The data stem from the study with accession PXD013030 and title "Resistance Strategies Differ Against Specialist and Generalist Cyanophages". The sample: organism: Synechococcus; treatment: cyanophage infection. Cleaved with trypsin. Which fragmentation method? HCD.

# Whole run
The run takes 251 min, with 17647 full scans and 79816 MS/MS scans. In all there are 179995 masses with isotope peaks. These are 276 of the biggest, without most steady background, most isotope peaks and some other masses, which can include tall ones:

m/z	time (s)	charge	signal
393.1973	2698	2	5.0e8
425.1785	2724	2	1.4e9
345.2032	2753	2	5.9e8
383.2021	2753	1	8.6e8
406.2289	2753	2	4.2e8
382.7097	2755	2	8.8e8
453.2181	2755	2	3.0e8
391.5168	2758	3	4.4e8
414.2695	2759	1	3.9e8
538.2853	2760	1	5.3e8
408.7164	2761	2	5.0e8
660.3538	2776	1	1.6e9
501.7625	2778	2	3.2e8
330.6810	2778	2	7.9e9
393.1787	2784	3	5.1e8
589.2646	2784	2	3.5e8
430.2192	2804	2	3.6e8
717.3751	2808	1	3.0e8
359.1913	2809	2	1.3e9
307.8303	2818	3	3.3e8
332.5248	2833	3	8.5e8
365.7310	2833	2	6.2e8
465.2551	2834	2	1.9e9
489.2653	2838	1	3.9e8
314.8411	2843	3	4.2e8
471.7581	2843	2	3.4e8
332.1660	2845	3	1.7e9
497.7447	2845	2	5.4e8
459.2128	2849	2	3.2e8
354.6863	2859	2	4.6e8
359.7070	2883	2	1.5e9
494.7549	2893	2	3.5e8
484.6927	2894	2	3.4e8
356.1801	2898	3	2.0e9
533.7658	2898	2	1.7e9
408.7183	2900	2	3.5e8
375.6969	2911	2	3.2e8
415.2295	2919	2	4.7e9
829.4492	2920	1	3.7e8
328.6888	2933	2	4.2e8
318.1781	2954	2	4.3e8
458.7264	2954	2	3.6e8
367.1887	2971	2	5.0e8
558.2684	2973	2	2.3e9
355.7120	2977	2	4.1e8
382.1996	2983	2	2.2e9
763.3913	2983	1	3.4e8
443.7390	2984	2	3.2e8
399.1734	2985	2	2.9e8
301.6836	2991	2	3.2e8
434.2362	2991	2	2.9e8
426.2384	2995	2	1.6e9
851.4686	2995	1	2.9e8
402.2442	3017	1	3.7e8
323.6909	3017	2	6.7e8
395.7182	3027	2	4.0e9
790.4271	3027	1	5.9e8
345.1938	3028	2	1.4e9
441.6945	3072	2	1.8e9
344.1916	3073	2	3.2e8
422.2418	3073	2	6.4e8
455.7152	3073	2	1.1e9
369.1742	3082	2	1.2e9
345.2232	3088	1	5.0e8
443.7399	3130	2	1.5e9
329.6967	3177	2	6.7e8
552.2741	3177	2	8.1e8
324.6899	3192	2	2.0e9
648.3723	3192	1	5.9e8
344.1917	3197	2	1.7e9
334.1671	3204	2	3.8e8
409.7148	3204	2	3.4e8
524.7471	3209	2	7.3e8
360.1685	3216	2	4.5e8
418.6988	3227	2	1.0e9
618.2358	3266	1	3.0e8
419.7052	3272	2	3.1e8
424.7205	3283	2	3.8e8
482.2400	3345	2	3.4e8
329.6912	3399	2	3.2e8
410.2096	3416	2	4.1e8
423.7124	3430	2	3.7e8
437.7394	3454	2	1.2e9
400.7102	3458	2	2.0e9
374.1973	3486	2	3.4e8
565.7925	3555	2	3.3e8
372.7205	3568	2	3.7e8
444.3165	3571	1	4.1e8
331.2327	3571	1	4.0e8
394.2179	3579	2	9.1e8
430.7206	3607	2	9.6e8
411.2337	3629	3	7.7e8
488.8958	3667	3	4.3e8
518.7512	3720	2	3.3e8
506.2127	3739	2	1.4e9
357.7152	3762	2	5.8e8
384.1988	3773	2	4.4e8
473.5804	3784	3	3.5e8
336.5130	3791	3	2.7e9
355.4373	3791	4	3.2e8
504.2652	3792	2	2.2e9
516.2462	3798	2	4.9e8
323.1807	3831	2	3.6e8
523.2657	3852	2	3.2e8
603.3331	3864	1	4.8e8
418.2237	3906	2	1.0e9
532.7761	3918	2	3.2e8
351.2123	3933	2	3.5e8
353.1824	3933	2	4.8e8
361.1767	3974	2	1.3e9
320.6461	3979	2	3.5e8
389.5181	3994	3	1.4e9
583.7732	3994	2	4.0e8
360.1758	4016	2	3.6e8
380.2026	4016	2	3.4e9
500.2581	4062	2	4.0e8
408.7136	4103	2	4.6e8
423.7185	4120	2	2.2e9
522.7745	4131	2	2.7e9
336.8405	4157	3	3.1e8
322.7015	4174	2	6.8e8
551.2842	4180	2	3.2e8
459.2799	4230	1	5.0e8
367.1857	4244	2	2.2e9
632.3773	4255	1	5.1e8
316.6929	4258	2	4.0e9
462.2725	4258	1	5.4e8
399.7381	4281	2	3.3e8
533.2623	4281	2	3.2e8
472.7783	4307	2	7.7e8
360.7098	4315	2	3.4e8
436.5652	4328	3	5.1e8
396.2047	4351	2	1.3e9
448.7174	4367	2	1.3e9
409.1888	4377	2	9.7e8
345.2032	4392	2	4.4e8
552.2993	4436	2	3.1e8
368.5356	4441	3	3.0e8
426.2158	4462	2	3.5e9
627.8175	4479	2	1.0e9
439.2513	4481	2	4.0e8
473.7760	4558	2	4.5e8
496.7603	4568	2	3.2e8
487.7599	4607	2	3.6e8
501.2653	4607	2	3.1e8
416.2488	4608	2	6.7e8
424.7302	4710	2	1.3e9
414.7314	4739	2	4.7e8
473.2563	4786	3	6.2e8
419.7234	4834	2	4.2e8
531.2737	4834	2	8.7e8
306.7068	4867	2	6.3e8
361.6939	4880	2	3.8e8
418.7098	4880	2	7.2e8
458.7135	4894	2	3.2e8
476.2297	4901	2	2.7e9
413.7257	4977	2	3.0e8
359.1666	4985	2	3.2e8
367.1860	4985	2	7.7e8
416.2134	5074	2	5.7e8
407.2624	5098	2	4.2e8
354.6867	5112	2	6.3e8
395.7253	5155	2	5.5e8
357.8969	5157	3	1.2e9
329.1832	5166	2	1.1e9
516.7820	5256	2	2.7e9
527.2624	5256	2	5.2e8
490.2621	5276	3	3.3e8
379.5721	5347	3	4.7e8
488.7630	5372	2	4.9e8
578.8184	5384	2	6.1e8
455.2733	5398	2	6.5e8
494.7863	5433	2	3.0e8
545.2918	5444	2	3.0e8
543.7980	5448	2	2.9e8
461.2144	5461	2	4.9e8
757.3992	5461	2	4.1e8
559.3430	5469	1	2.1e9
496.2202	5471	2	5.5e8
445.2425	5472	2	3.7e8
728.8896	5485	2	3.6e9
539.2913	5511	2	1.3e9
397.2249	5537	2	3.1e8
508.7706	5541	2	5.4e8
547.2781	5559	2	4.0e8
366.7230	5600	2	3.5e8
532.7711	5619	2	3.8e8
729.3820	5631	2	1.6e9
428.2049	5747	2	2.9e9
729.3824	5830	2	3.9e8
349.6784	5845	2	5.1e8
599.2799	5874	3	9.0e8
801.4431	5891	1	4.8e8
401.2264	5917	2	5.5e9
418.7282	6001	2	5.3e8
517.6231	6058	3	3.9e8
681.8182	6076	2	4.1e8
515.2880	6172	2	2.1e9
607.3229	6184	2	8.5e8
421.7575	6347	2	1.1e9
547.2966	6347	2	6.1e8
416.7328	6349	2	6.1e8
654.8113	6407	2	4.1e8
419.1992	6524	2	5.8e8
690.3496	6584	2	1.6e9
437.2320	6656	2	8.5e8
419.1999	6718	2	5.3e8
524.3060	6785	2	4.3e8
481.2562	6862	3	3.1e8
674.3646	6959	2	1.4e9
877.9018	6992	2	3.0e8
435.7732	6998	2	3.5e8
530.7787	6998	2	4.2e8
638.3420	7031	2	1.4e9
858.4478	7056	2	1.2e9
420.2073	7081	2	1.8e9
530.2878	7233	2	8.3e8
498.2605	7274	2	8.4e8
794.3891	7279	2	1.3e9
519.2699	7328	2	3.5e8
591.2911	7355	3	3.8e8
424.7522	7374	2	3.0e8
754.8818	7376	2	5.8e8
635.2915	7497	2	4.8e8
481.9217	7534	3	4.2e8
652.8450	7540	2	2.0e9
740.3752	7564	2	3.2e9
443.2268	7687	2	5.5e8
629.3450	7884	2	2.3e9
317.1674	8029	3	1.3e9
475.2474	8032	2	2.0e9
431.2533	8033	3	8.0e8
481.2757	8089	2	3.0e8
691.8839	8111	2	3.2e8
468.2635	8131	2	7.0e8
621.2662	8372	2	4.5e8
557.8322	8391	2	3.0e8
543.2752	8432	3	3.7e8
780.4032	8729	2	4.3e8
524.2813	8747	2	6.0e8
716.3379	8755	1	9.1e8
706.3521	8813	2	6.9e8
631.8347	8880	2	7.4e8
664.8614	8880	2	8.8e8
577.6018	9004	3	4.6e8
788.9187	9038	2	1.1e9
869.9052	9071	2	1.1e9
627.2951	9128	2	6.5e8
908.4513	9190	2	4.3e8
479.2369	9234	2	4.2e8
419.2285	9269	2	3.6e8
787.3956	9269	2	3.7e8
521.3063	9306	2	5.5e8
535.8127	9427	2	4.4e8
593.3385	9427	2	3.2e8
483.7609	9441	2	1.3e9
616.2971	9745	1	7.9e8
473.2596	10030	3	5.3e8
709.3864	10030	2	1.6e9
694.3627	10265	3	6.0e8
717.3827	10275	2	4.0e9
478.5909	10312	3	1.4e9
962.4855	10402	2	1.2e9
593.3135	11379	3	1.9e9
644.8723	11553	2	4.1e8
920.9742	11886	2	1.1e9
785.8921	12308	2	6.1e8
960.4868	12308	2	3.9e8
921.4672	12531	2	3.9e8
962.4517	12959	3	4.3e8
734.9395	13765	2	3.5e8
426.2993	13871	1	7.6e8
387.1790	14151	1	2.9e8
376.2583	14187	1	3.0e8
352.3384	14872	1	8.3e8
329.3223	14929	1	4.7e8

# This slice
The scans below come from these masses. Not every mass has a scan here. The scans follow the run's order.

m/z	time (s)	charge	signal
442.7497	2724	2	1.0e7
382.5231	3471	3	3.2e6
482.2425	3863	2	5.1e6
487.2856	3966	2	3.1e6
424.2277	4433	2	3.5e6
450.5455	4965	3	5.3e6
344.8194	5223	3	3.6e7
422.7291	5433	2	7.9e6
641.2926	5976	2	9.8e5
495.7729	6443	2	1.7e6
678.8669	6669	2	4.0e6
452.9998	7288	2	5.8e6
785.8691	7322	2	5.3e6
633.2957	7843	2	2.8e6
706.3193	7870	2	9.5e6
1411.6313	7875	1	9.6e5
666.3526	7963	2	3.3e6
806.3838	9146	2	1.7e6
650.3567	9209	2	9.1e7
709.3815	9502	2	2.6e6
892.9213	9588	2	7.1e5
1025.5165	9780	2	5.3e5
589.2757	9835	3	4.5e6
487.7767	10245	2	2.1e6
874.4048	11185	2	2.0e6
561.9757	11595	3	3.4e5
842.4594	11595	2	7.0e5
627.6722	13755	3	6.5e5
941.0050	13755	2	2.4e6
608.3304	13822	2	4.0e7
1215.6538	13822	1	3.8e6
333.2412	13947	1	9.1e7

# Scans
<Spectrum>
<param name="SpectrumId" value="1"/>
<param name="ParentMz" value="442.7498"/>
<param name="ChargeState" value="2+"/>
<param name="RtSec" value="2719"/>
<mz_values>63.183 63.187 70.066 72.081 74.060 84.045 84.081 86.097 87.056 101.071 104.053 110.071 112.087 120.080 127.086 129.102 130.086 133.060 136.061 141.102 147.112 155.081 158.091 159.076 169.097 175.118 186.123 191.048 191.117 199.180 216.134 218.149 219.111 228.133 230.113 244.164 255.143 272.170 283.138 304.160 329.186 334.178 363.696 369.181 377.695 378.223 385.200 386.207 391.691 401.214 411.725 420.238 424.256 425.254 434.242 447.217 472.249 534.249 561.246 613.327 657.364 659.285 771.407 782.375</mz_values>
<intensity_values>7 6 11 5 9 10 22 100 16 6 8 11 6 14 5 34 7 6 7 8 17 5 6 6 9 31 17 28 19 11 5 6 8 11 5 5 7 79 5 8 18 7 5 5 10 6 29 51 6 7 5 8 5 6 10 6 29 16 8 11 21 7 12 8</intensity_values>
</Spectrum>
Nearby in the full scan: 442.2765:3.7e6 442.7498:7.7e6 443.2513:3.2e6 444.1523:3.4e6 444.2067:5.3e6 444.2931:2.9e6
Identified fragments:
ion	m/z
imm. P	70.066
imm. E-H2O	84.045
imm. L/I	86.097
imm. N	87.056
imm. R-NH3	112.087
y(1)-NH3	158.091
y(1)	175.118
b(2)	228.133
y(2)-NH3	255.143
y(2)	272.170
y(5)++	329.186
y(6)-NH3++	377.695
y(6)++	386.207
y(3)	401.214
y(4)	472.249
b(5)	613.327
y(5)	657.364
y(6)	771.407
Putative IDs:
1. INK[+57.0215]AEPR	90%

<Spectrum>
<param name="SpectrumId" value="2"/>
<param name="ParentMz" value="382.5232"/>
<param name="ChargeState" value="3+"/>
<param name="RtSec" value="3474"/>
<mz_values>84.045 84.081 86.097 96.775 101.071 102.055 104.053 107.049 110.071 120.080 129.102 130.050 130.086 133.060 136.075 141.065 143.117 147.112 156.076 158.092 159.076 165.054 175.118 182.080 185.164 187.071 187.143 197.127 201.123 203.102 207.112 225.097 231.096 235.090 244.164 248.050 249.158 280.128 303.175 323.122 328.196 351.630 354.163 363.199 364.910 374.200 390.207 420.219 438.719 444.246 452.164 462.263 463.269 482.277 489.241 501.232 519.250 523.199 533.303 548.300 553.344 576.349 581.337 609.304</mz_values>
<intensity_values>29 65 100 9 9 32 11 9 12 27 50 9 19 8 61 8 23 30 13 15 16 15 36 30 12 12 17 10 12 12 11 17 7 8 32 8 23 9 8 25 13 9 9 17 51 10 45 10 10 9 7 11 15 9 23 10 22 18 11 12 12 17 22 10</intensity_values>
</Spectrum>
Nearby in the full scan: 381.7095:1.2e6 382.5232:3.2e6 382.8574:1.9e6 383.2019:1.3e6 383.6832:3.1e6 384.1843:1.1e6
Identified fragments:
ion	m/z
imm. E-H2O	84.045
imm. K-NH3	84.081
imm. Q	101.071
imm. E	102.055
imm. Y	136.075
y(1)-NH3	158.092
y(1)	175.118
y(2)	303.175
b(3)	363.199
y(3)	390.207
y(4)	519.250
b(5)-H2O	609.304
Putative IDs:
1. KYAYTESQR	99%

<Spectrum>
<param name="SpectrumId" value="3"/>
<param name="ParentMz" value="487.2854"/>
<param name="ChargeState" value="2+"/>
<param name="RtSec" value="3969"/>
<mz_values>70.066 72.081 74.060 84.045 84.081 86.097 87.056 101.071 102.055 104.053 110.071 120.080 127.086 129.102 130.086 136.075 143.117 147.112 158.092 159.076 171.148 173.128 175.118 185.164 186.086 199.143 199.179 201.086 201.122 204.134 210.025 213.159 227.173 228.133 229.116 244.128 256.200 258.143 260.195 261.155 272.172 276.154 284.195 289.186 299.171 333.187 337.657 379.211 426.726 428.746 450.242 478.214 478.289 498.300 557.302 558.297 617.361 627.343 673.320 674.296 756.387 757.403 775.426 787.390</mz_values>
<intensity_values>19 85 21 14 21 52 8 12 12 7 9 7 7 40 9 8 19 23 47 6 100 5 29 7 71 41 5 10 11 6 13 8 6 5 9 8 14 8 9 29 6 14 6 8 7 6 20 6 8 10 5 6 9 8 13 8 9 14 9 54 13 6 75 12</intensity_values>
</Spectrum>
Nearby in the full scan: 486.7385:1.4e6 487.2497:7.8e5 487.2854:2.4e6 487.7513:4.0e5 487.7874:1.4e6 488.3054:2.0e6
Identified fragments:
ion	m/z
imm. V	72.081
imm. T	74.060
imm. K-NH3	84.081
imm. L/I	86.097
y(1)-H2O	129.102
y(1)-NH3	130.086
y(1)	147.112
a(2)	171.148
b(2)	199.143
y(2)-NH3	201.122
internal VTG	258.143
y(3)	289.186
y(9)-H2O++	379.211
y(10)-H2O++	428.746
y(7)	617.361
y(9)	775.426
Putative IDs:
1. VVTGGTGIAAK	90%

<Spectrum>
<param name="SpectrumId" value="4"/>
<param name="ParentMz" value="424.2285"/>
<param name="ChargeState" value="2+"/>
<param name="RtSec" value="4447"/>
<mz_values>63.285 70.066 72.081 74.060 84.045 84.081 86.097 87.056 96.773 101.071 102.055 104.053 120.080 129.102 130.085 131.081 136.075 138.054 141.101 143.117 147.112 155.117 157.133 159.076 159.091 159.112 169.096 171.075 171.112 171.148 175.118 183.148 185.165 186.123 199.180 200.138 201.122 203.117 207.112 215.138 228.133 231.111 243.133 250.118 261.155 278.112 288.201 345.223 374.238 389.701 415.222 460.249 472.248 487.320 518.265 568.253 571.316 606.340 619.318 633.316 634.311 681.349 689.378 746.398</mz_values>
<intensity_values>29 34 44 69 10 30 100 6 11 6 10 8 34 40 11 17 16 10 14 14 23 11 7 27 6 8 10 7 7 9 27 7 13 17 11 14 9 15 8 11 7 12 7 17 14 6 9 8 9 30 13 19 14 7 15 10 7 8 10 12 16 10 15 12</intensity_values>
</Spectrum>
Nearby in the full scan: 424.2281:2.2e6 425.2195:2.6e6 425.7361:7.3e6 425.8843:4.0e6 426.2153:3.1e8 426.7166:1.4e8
Identified fragments:
ion	m/z
a(1)	74.060
imm. K-NH3	84.081
imm. L/I	86.097
imm. N	87.056
y(1)-H2O	129.102
y(1)-NH3	130.085
a(2)	131.081
y(1)	147.112
b(2)	159.076
y(2)	261.155
y(3)	374.238
p-H2O++	415.222
y(4)	487.320
y(6)	689.378
y(7)	746.398
Putative IDs:
1. TGSDLLNK	90%

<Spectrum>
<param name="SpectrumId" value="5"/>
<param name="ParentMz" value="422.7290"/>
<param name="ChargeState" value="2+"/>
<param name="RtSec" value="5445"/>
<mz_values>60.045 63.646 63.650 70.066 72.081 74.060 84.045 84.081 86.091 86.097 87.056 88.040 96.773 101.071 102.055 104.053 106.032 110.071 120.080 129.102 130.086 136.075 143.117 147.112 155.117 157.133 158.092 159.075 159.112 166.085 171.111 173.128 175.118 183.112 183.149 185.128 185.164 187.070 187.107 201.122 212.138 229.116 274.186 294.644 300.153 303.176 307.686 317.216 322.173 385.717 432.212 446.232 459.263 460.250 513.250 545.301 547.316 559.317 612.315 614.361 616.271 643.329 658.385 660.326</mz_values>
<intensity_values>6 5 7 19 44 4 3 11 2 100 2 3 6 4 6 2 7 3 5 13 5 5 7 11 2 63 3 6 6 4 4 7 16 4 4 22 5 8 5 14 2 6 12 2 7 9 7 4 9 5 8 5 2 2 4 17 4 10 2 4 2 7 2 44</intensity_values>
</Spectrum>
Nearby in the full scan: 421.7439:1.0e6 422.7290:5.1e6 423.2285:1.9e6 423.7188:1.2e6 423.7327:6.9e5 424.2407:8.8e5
Identified fragments:
ion	m/z
imm. E-H2O	84.045
imm. L/I	86.097
imm. D	88.040
imm. Q	101.071
imm. E	102.055
a(2)	157.133
y(1)-NH3	158.092
y(1)	175.118
b(2)	185.128
internal LD-CO	201.122
internal LD	229.116
b(3)	300.153
y(2)	303.176
y(3)	432.212
y(4)	545.301
y(5)	660.326
Putative IDs:
1. ALDLEQR	98%

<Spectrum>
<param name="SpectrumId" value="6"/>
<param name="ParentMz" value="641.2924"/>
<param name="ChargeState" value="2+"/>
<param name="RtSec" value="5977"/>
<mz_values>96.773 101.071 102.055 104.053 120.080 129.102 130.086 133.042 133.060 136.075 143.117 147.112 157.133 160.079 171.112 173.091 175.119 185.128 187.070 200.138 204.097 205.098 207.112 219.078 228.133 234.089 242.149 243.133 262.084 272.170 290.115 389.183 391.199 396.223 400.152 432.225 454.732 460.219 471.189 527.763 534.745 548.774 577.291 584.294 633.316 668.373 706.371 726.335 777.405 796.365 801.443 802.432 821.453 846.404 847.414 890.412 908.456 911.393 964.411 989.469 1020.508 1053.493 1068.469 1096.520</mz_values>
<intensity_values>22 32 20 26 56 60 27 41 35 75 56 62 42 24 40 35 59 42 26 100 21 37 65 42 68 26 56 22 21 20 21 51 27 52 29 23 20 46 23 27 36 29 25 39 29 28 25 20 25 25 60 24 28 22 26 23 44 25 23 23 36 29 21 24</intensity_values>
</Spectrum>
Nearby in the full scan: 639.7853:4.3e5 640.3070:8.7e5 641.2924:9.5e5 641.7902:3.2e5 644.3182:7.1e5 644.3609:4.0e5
Identified fragments:
ion	m/z
imm. E	102.055
imm. M	104.053
y(1)-H2O	129.102
y(1)-NH3	130.086
a(1)	133.042
y(1)	147.112
a(2)	234.089
b(2)	262.084
y(6)	706.371
y(7)	777.405
y(9)	1020.508
Putative IDs:
1. C[+57.0215]TNEAVM[+15.9949]EALK	90%

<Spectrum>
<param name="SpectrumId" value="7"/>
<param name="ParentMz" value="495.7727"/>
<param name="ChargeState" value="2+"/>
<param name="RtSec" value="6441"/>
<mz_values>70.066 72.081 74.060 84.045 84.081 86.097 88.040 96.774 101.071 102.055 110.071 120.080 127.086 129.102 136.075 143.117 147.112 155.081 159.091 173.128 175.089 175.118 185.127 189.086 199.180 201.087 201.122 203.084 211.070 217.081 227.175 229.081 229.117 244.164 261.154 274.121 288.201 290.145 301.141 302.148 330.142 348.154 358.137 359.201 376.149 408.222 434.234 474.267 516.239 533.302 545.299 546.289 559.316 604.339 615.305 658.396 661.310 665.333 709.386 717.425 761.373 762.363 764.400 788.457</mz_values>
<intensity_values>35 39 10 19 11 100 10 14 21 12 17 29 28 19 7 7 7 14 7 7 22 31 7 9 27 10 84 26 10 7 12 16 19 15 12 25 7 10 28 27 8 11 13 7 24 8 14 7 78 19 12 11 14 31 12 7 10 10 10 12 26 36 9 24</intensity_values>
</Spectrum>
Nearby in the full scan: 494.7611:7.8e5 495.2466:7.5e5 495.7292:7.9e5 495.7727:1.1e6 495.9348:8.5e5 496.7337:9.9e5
Identified fragments:
ion	m/z
imm. V	72.081
imm. T	74.060
imm. L/I	86.097
a(2)	175.089
y(1)	175.118
b(2)	203.084
b(3)	274.121
y(4)	434.234
y(5)	533.302
y(6)	604.339
y(7)	717.425
y(8)	788.457
Putative IDs:
1. AMALAVTASR	99%

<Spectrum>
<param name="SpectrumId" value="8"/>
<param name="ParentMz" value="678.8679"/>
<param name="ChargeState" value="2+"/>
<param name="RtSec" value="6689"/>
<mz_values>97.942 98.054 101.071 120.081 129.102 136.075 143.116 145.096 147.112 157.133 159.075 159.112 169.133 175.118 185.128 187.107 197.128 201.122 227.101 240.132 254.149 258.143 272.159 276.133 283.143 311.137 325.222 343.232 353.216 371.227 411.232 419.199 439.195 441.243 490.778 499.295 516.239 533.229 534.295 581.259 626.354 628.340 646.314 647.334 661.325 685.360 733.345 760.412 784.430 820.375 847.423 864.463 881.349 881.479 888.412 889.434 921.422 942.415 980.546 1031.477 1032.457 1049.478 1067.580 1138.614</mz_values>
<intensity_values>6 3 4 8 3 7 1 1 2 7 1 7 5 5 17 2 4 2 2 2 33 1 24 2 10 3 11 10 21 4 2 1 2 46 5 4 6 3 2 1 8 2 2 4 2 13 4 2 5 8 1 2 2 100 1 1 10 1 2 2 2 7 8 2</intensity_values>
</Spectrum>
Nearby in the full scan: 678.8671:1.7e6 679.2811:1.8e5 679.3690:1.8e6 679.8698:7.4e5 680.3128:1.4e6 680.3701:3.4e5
Identified fragments:
ion	m/z
a(2)	157.133
y(1)	175.118
b(2)	185.128
internal ASV-H2O	240.132
b(3)-H2O	254.149
internal ASV	258.143
b(3)	272.159
a(4)	343.232
b(4)-H2O	353.216
b(4)	371.227
y(10)-H2O++	534.295
y(10)-H2O	1067.580
Putative IDs:
1. IASVPVGEAM[+57.0215]LGR	25%
2. IASVPVGE[+57.0215]AMLGR	10%
The fragments leave the site open.

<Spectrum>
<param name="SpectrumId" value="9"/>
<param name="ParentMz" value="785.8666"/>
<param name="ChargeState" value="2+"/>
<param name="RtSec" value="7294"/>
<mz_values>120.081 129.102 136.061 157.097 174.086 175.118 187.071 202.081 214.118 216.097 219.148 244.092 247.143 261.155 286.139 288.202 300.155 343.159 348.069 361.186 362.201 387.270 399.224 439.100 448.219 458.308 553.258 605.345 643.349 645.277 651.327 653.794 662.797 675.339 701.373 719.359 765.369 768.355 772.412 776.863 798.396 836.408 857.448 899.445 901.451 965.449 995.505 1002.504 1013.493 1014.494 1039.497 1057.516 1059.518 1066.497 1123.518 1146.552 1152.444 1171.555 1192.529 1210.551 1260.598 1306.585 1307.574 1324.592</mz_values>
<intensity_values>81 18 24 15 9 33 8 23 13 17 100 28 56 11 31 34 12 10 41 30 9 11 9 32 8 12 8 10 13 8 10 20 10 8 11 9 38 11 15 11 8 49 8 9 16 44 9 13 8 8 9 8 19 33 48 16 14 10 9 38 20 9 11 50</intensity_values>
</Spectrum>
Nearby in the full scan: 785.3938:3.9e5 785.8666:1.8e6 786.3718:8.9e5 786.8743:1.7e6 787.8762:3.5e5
Identified fragments:
ion	m/z
imm. F	120.081
internal NS-CO	174.086
y(1)	175.118
internal NS	202.081
internal VN	214.118
a(2)	219.148
b(2)	247.143
y(2)	288.202
b(3)	361.186
y(3)	387.270
b(4)	448.219
y(4)	458.308
y(10)-H2O++	553.258
y(5)	605.345
y(12)-H2O++	653.794
y(12)++	662.797
y(6)-CH4SO	701.373
y(6)	765.369
y(7)-CH4SO	772.412
p-H2O++	776.863
y(7)	836.408
y(8)-CH4SO	901.451
y(8)	965.449
y(9)-CH4SO	1002.504
y(10)-CH4SO	1059.518
y(9)	1066.497
y(10)	1123.518
y(11)-CH4SO	1146.552
y(11)-H2O	1192.529
y(11)	1210.551
y(12)-CH4SO	1260.598
y(12)-H2O	1306.585
y(12)-NH3	1307.574
y(12)	1324.592
Putative IDs:
1. FVNSGTEAC[+57.0215]M[+15.9949]AVLR	99%

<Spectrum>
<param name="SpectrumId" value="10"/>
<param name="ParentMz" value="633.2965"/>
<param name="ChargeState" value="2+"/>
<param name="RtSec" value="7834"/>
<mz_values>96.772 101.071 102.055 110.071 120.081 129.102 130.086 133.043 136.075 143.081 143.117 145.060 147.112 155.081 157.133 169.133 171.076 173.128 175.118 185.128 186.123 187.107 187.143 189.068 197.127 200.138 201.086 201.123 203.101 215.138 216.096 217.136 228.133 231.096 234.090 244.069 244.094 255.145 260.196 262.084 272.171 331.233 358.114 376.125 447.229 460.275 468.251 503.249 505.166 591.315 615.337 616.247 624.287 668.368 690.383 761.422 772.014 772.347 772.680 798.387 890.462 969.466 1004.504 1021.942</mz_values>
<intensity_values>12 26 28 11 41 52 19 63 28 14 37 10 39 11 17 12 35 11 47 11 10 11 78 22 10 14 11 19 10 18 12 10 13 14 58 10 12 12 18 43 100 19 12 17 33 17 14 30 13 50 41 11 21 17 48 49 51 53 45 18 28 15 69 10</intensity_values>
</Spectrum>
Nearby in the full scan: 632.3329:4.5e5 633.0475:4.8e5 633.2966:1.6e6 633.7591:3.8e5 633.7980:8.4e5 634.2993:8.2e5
Compared with scan 6, the neutral mass is about 15.99 Da lighter. Recurring here: scan 6's b(2) and y(1). Shifted by that mass: that scan's y(6) to 690.383, y(7) to 761.422, y(9) to 1004.504.
Identified fragments:
ion	m/z
imm. E	102.055
y(1)-H2O	129.102
y(1)-NH3	130.086
a(1)	133.043
y(1)	147.112
a(2)	234.090
y(2)	260.196
b(2)	262.084
y(3)	331.233
b(3)-H2O	358.114
b(3)	376.125
y(4)	460.275
b(4)	505.166
y(5)	591.315
p-H2O++	624.287
y(6)	690.383
y(7)	761.422
y(8)	890.462
y(9)	1004.504
Putative IDs:
1. C[+57.0215]TNEAVMEALK	99%

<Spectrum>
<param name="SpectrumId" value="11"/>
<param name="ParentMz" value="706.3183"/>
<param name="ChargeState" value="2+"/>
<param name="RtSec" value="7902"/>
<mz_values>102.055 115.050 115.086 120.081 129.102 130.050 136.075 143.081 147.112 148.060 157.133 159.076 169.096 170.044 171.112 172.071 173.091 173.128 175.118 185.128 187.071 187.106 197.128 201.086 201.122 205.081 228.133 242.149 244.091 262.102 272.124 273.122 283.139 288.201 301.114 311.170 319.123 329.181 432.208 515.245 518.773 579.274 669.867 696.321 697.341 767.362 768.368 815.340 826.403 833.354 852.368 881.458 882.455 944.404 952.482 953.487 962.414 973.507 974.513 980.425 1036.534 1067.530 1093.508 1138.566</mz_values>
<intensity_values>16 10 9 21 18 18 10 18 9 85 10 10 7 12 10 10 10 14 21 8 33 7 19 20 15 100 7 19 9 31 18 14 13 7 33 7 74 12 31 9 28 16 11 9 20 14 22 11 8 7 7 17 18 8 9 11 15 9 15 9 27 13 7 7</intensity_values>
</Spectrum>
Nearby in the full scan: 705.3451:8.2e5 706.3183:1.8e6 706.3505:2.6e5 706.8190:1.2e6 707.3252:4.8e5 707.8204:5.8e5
Identified fragments:
ion	m/z
imm. E	102.055
internal GG	115.050
a(2)	115.086
imm. F	120.081
y(1)-H2O	130.050
b(2)	143.081
y(1)	148.060
internal SA	159.076
internal VS-H2O	169.096
internal AV	171.112
internal GGG	172.071
y(2)-H2O	187.071
internal VS	187.106
y(2)	205.081
internal IGG	228.133
b(3)	242.149
y(3)-H2O	244.091
y(3)	262.102
y(4)-H2O	301.114
b(4)-H2O	311.170
y(4)	319.123
b(4)	329.181
y(5)	432.208
b(6)	515.245
y(6)	579.274
b(10)	833.354
b(11)-H2O	962.414
b(11)	980.425
b(12)	1093.508
Putative IDs:
1. AAVSADSSGSFIGGGE	99%

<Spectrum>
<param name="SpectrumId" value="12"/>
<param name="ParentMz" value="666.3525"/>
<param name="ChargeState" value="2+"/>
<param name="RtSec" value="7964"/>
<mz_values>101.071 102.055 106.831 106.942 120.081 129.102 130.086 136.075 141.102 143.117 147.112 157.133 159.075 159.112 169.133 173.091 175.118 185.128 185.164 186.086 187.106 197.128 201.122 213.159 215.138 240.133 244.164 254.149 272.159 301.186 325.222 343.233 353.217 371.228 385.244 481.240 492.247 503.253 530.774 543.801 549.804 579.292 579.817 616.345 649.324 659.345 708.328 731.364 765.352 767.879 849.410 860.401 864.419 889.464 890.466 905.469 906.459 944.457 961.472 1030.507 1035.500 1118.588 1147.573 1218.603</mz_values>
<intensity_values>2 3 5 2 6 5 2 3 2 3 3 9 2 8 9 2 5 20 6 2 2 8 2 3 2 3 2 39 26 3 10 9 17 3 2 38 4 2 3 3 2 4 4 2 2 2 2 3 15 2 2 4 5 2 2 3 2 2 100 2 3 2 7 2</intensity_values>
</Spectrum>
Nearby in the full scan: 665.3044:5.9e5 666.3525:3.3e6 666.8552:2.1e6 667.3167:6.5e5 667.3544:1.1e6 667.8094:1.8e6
Identified fragments:
ion	m/z
imm. E	102.055
a(2)	157.133
internal AS	159.075
internal SV-CO	159.112
internal VP-CO	169.133
y(1)	175.118
b(2)	185.128
internal SV	187.106
internal VP	197.128
a(3)	244.164
b(3)-H2O	254.149
b(3)	272.159
a(4)	343.233
b(4)-H2O	353.217
b(4)	371.228
y(9)++	481.240
y(10)++	530.774
y(5)	579.292
y(6)	708.328
y(7)	765.352
y(8)	864.419
y(9)	961.472
y(11)	1147.573
y(12)	1218.603
Putative IDs:
1. IASVPVGEAM[+31.9898]LGR	85%

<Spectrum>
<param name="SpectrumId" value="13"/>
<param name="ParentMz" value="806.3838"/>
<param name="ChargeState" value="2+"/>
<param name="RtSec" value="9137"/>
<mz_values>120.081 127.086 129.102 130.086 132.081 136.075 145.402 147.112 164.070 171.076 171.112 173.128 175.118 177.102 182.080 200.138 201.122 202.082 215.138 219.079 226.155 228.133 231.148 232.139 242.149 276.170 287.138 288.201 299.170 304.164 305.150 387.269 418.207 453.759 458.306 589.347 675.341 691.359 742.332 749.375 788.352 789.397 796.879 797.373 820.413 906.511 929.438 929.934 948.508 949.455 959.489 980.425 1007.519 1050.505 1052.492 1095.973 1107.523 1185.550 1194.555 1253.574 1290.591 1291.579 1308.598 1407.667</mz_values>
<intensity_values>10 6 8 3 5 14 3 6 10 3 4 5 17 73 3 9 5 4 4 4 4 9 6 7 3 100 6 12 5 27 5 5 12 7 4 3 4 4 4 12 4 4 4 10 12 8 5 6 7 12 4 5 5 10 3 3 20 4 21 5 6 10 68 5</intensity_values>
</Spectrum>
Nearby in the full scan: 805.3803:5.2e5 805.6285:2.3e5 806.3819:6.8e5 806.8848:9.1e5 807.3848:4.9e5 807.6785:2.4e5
Relative to scan 9, the neutral mass is about 41.03 Da heavier. The peaks in common include scan 9's y(1), y(2), y(3) and y(4). Moved by the same mass: scan 9's y(9) to 1107.523 (y(10) here).
Identified fragments:
ion	m/z
imm. F	120.081
internal AV	171.112
y(1)	175.118
a(1)	177.102
internal NS	202.082
a(2)	276.170
y(2)	288.201
b(2)	304.164
y(3)	387.269
b(3)	418.207
y(4)	458.306
y(5)	589.347
y(6)	749.375
p-H2O++	797.373
y(7)	820.413
y(8)	949.455
y(9)	1050.505
y(10)	1107.523
y(11)	1194.555
y(12)-H2O	1290.591
y(12)-NH3	1291.579
y(12)	1308.598
y(13)	1407.667
Putative IDs:
1. [+57.0215]-FVNSGTEAC[+57.0215]MAVLR	80%

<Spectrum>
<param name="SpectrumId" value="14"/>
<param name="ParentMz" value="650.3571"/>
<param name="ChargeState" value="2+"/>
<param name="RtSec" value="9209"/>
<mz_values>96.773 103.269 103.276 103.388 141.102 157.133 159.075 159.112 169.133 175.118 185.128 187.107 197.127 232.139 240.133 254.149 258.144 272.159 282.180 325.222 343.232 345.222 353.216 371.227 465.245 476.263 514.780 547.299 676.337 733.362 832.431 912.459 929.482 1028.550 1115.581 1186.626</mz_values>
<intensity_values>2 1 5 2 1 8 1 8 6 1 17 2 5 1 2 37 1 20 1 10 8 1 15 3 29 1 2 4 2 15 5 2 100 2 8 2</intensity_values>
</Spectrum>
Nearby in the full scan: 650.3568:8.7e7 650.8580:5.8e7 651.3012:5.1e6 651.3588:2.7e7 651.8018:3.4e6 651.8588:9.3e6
Relative to scan 12, this peptide measures about 31.99 Da lighter. Recurring here: scan 12's b(2), b(3), b(4) and y(1). Shifted by that mass: that scan's y(5) to 547.299, y(6) to 676.337, y(7) to 733.362, y(8) to 832.431, y(9) to 929.482.
Identified fragments:
ion	m/z
a(2)	157.133
internal AS	159.075
internal SV-CO	159.112
internal VP-CO	169.133
y(1)	175.118
b(2)	185.128
internal SV	187.107
internal VP	197.127
y(2)	232.139
internal ASV-H2O	240.133
b(3)-H2O	254.149
internal ASV	258.144
b(3)	272.159
a(4)	343.232
y(3)	345.222
b(4)-H2O	353.216
b(4)	371.227
y(9)++	465.245
y(4)	476.263
y(10)++	514.780
y(5)	547.299
y(6)	676.337
y(7)	733.362
y(8)	832.431
y(9)-NH3	912.459
y(9)	929.482
y(10)	1028.550
y(11)	1115.581
y(12)	1186.626
Putative IDs:
1. IASVPVGEAMLGR	99%

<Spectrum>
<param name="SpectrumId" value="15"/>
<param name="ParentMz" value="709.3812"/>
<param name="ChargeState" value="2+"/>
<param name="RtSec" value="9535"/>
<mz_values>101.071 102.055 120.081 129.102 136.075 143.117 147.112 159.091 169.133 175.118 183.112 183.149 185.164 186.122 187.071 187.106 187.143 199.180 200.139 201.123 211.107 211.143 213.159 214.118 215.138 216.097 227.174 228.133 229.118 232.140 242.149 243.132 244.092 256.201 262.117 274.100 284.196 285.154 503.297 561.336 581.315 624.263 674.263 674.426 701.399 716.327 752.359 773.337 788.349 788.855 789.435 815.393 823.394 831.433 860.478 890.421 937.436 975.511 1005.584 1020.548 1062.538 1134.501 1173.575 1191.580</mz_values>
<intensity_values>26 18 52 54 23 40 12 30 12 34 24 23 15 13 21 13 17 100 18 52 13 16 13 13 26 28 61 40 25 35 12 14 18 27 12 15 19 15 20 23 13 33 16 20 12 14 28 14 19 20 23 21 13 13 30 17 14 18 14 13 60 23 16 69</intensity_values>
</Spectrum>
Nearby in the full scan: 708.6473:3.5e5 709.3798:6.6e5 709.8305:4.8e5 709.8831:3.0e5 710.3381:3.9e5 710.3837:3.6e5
Identified fragments:
ion	m/z
imm. E	102.055
y(1)	175.118
a(2)	199.180
b(2)	227.174
internal SDA	274.100
y(5)	561.336
y(6)	674.426
y(7)	789.435
y(8)	860.478
y(9)	975.511
y(10)	1062.538
y(11)-H2O	1173.575
y(11)	1191.580
Putative IDs:
1. LLESDADLTTALR	99%

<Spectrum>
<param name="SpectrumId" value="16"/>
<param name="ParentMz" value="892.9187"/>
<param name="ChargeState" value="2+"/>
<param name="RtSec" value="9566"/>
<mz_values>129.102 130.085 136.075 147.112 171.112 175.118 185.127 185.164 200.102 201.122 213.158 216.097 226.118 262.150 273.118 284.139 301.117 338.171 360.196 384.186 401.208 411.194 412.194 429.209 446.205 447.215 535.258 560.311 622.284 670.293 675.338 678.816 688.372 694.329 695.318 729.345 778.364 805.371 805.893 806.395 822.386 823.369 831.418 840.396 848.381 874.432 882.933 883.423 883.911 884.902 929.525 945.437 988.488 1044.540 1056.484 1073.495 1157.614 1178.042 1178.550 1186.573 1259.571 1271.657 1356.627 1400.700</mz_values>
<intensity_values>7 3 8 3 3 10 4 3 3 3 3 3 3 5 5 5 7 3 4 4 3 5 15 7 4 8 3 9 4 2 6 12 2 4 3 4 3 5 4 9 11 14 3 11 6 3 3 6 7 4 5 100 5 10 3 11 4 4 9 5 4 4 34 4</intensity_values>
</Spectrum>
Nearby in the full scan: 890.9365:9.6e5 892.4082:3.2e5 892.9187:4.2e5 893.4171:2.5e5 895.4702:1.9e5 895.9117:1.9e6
Identified fragments:
ion	m/z
a(2)	129.102
y(1)	175.118
internal NT	216.097
internal QP	226.118
y(2)	262.150
internal GNT	273.118
internal PW	284.139
b(5)-H2O	411.194
internal PWQ	412.194
b(5)	429.209
y(4)	535.258
y(11)++	678.816
b(7)-H2O	694.329
b(7)-NH3	695.318
y(12)++	729.345
b(8)-H2O	822.386
b(8)-NH3	823.369
b(8)	840.396
y(7)	848.381
p-H2O++	883.911
y(8)	945.437
y(9)	1073.495
y(10)	1259.571
y(11)	1356.627
Putative IDs:
1. GVGNTPWQPPESSWSR	99%

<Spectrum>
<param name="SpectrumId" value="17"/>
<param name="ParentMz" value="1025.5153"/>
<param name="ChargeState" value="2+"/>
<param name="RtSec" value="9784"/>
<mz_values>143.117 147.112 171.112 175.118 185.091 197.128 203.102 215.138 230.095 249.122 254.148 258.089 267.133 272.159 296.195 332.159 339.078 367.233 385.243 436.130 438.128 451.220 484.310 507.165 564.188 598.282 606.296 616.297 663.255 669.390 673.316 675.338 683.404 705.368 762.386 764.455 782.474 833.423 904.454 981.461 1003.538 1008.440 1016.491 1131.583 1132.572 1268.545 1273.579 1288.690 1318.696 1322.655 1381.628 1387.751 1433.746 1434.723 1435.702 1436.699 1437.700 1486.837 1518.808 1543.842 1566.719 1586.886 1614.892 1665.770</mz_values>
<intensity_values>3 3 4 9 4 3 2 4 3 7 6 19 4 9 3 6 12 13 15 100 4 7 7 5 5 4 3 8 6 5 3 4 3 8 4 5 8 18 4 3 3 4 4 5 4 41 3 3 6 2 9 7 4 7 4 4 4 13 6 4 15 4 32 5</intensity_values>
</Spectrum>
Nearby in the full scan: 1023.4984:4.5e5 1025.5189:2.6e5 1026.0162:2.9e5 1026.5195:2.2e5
Identified fragments:
ion	m/z
a(2)	143.117
b(2)	171.112
internal TL-H2O	197.128
internal TL	215.138
internal PC[+57.0215]-CO	230.095
b(3)-H2O	254.148
internal PC[+57.0215]	258.089
b(3)	272.159
y(2)	339.078
b(4)-H2O	367.233
b(4)	385.243
y(3)	436.130
b(5)	484.310
y(4)	507.165
y(5)	564.188
internal PGQHSV	606.296
y(6)	663.255
b(7)	669.390
b(8)-H2O	764.455
b(8)	782.474
y(12)	1268.545
b(13)	1288.690
y(13)	1381.628
b(14)	1387.751
b(15)	1486.837
b(16)	1543.842
y(15)	1566.719
a(17)	1586.886
b(17)	1614.892
y(16)	1665.770
Putative IDs:
1. AVTLVGQLPGQHSVVGAPC[+57.0215]C[+57.0215]	99%

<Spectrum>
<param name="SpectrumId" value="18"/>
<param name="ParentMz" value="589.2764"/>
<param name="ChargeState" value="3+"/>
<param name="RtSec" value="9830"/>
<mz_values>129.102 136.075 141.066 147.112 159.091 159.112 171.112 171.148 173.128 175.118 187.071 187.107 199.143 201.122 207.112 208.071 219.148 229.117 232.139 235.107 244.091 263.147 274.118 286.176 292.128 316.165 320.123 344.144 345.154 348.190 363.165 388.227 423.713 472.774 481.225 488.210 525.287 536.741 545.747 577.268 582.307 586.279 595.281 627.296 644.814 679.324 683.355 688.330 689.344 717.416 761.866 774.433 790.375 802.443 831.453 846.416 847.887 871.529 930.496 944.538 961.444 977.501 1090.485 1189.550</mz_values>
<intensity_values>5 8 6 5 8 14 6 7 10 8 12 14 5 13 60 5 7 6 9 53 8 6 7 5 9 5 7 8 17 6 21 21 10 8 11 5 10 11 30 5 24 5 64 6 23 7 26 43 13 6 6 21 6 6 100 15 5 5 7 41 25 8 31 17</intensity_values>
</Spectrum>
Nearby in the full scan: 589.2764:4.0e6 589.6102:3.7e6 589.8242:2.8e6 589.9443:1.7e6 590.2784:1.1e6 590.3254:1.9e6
Identified fragments:
ion	m/z
imm. Y	136.075
internal SV-CO	159.112
internal VV-CO	171.148
y(1)	175.118
b(2)	187.071
internal SV	187.107
internal VV	199.143
internal VE-CO	201.122
internal FS-CO	207.112
internal VE	229.117
y(2)	232.139
internal FS	235.107
b(3)	244.091
y(5)++	263.147
internal GFS-H2O	274.118
internal SVV	286.176
internal GFS	292.128
internal N[+0.9840]GF	320.123
internal VED	344.144
y(4)	388.227
y(8)++	423.713
y(9)++	481.225
y(5)	525.287
y(10)-H2O++	536.741
y(10)++	545.747
y(6)	582.307
y(11)-H2O++	586.279
y(11)++	595.281
y(12)++	644.814
y(13)-H2O++	679.324
y(7)	683.355
y(13)++	688.330
y(14)++	761.866
y(15)++	790.375
y(8)	846.416
y(16)++	847.887
y(9)	961.444
y(10)	1090.485
y(11)	1189.550
Putative IDs:
1. AN[+0.9840]GFSVVEDYTGHGVGR	99%

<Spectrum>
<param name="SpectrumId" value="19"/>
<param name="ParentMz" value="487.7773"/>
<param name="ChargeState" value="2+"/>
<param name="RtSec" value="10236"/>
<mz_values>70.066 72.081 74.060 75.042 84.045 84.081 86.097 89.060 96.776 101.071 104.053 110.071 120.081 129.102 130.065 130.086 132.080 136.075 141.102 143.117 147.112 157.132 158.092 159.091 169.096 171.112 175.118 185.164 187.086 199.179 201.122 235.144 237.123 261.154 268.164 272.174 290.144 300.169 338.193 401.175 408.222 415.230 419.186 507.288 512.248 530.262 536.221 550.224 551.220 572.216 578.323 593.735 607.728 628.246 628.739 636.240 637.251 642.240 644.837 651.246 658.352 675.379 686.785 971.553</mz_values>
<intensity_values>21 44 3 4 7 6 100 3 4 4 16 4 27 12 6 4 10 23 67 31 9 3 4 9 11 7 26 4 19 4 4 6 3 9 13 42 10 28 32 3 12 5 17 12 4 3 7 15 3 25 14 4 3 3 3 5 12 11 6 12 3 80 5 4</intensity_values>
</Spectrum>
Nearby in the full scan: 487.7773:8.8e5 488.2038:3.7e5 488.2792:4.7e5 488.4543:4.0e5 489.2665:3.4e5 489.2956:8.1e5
Identified fragments:
ion	m/z
imm. P	70.066
imm. V	72.081
imm. K-NH3	84.081
imm. L/I	86.097
imm. F	120.081
y(1)-H2O	129.102
y(1)-NH3	130.086
internal PA-CO	141.102
internal AV-CO	143.117
y(1)	147.112
imm. W	159.091
internal PA	169.096
internal AV	171.112
y(2)	261.154
internal PAV	268.164
a(2)	272.174
b(2)	300.169
y(6)++	338.193
y(3)	408.222
internal PAVF	415.230
y(4)	507.288
y(5)	578.323
y(6)-NH3	658.352
y(6)	675.379
Putative IDs:
1. LWPAVFNK	99%

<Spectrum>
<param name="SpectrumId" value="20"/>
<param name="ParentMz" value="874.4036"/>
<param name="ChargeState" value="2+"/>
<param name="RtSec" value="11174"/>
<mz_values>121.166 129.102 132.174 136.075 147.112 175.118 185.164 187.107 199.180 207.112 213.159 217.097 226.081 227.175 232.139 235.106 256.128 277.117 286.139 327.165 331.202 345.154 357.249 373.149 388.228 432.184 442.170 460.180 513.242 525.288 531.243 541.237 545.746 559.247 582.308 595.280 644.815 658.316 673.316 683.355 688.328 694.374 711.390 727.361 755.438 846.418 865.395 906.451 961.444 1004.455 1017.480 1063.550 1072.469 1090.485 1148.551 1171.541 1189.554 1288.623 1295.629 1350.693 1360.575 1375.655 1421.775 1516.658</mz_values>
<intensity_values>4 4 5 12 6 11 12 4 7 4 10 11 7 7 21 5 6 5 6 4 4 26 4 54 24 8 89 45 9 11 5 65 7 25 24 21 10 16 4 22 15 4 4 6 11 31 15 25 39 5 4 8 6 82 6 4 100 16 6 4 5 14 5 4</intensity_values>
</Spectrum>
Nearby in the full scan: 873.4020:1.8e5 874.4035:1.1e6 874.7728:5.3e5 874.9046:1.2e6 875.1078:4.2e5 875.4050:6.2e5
Compared with scan 18, the neutral mass is about 18.01 Da lighter. Recurring here: that scan's y(8), y(9), y(10), y(10)++, y(11), y(11)++, y(12)++ and y(13)++. Shifted by that mass: that scan's b(3) to 226.081.
Identified fragments:
ion	m/z
imm. Y	136.075
y(1)	175.118
internal SV	187.107
internal FS-CO	207.112
internal FS-H2O	217.097
b(3)	226.081
y(2)	232.139
internal FS	235.106
a(4)	345.154
b(4)	373.149
y(4)	388.228
a(5)	432.184
b(5)-H2O	442.170
b(5)	460.180
y(5)	525.288
b(6)-H2O	541.237
y(10)++	545.746
b(6)	559.247
y(6)	582.308
y(11)++	595.280
y(12)++	644.815
b(7)	658.316
y(7)	683.355
y(13)++	688.328
y(8)	846.418
p-H2O++	865.395
y(9)	961.444
y(10)-H2O	1072.469
y(10)	1090.485
y(11)-H2O	1171.541
y(11)	1189.554
y(12)	1288.623
b(13)	1360.575
y(13)	1375.655
b(15)	1516.658
Putative IDs:
1. AN[-17.0265]GFSVVEDYTGHGVGR	70%

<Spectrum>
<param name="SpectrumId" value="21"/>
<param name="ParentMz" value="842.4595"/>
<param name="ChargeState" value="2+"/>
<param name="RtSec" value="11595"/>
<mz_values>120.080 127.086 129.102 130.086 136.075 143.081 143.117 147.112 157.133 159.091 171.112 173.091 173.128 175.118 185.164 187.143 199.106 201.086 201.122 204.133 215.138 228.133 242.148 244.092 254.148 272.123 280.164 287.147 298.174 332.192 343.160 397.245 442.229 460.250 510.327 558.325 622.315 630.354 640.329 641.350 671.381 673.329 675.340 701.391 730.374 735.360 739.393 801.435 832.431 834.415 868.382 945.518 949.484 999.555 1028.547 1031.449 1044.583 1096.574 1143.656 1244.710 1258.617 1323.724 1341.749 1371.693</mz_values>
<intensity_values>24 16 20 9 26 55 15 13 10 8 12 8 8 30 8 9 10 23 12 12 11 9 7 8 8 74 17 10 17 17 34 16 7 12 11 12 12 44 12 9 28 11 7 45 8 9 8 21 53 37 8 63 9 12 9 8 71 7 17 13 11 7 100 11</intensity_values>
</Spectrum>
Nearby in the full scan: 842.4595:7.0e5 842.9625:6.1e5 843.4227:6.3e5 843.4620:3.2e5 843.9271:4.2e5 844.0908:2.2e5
Identified fragments:
ion	m/z
y(1)-H2O	129.102
y(1)-NH3	130.086
b(2)	143.081
internal GL-CO	143.117
y(1)	147.112
internal GL	171.112
internal AE-CO	173.091
internal TV-CO	173.128
internal PT	199.106
internal AE	201.086
internal TV	201.122
y(2)	204.133
internal LQ	242.148
b(3)	272.123
internal PTV-H2O	280.164
internal PTV	298.174
y(4)	332.192
b(4)	343.160
internal PTVV	397.245
y(5)	460.250
internal PTVVL	510.327
b(7)-H2O	622.315
y(7)	630.354
b(7)	640.329
y(14)++	671.381
y(8)	701.391
b(8)	739.393
y(9)	832.431
y(10)	945.518
y(11)	1044.583
y(12)	1143.656
y(14)	1341.749
Putative IDs:
1. AAEAPTVVLMAGLQGAGK	99%

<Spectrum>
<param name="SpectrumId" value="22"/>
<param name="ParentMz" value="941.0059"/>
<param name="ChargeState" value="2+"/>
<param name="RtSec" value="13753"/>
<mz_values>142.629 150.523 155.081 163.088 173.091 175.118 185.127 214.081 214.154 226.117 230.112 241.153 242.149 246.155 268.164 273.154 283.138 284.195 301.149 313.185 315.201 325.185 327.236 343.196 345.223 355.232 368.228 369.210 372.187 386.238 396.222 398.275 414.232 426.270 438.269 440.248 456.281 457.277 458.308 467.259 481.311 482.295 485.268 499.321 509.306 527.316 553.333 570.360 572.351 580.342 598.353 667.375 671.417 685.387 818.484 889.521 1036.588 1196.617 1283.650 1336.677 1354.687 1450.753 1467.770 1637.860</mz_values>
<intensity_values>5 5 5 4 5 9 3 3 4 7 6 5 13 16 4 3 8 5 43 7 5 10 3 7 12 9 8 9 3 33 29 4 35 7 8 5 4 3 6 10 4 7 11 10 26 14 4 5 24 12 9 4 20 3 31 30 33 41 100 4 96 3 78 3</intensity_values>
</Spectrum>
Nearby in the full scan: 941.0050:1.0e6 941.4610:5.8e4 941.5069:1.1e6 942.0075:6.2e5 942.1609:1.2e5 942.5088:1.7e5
Identified fragments:
ion	m/z
b(2)-H2O	155.081
b(2)	173.091
y(1)	175.118
internal LA	185.127
b(3)-H2O	226.117
internal TAG	230.112
internal AGI	242.149
y(2)	246.155
a(4)	273.154
b(4)-H2O	283.138
internal GIL	284.195
b(4)	301.149
internal TAGI	343.196
y(3)	345.223
internal AGIL	355.232
a(5)	386.238
b(5)-H2O	396.222
b(5)	414.232
internal VNLV	426.270
y(4)	458.308
a(6)	499.321
b(6)-H2O	509.306
b(6)	527.316
a(7)	570.360
y(5)	572.351
b(7)-H2O	580.342
b(7)	598.353
b(8)-H2O	667.375
y(6)	671.417
b(8)	685.387
y(7)	818.484
y(8)	889.521
y(9)	1036.588
y(10)	1196.617
y(11)	1283.650
y(12)-H2O	1336.677
y(12)	1354.687
y(13)-NH3	1450.753
y(13)	1467.770
Putative IDs:
1. ATAGILASC[+57.0215]FAFVNLVAR	99%

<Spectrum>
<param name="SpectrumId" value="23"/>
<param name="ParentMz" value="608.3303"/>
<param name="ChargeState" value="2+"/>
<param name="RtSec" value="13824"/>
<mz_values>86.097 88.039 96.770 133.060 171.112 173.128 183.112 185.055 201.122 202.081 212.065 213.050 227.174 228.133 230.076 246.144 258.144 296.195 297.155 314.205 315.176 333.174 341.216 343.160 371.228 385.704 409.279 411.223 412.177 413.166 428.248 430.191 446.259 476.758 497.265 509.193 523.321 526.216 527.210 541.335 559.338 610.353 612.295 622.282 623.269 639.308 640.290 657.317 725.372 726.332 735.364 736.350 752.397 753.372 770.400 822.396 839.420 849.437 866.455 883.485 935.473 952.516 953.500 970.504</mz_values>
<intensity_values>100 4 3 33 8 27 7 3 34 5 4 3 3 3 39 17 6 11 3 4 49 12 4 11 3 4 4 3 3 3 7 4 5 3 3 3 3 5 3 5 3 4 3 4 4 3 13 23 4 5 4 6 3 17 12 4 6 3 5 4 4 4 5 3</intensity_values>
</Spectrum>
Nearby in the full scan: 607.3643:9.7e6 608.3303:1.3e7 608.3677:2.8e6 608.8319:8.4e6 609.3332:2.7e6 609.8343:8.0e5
Identified fragments:
ion	m/z
imm. L/I	86.097
a(1)	88.039
y(2)	133.060
internal LG	171.112
internal LS-CO	173.128
internal LS-H2O	183.112
internal LS	201.122
a(2)	202.081
b(2)-H2O	212.065
b(2)-NH3	213.050
internal LL	227.174
y(3)-H2O	228.133
b(2)	230.076
y(3)	246.144
internal SLG	258.144
internal LLS-H2O	296.195
internal LLS	314.205
y(4)	333.174
internal NLL	341.216
b(3)	343.160
internal LSLG	371.228
b(4)-H2O	412.177
b(4)-NH3	413.166
y(5)-H2O	428.248
b(4)	430.191
y(5)	446.259
b(5)-NH3	527.210
y(6)-H2O	541.335
y(6)	559.338
b(6)-H2O	639.308
b(6)-NH3	640.290
b(6)	657.317
b(7)-H2O	752.397
b(7)-NH3	753.372
b(7)	770.400
b(8)-NH3	866.455
b(8)	883.485
Putative IDs:
1. DNLSNLLLSLGG	99%

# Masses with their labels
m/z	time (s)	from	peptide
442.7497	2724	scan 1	INK[+57.0215]AEPR
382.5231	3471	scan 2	KYAYTESQR
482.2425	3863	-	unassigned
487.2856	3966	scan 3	VVTGGTGIAAK
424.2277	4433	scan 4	TGSDLLNK
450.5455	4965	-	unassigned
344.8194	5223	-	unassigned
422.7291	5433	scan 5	ALDLEQR
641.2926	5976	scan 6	C[+57.0215]TNEAVM[+15.9949]EALK
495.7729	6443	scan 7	AMALAVTASR
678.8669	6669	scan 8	IASVPVGEAM[+57.0215]LGR (only a guess)
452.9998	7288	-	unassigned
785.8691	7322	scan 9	FVNSGTEAC[+57.0215]M[+15.9949]AVLR
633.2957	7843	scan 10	C[+57.0215]TNEAVMEALK
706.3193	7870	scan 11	AAVSADSSGSFIGGGE
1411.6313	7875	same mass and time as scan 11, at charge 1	AAVSADSSGSFIGGGE
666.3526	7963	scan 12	IASVPVGEAM[+31.9898]LGR
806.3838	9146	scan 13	[+57.0215]-FVNSGTEAC[+57.0215]MAVLR (uncertain)
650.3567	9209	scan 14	IASVPVGEAMLGR
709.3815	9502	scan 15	LLESDADLTTALR
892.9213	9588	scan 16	GVGNTPWQPPESSWSR
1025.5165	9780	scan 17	AVTLVGQLPGQHSVVGAPC[+57.0215]C[+57.0215]
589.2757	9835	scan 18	AN[+0.9840]GFSVVEDYTGHGVGR
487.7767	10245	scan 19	LWPAVFNK
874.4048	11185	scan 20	AN[-17.0265]GFSVVEDYTGHGVGR (uncertain)
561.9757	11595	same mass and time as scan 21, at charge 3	AAEAPTVVLMAGLQGAGK
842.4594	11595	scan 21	AAEAPTVVLMAGLQGAGK
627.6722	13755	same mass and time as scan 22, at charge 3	ATAGILASC[+57.0215]FAFVNLVAR
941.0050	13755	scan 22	ATAGILASC[+57.0215]FAFVNLVAR
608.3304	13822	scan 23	DNLSNLLLSLGG
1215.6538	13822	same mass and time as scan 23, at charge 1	DNLSNLLLSLGG
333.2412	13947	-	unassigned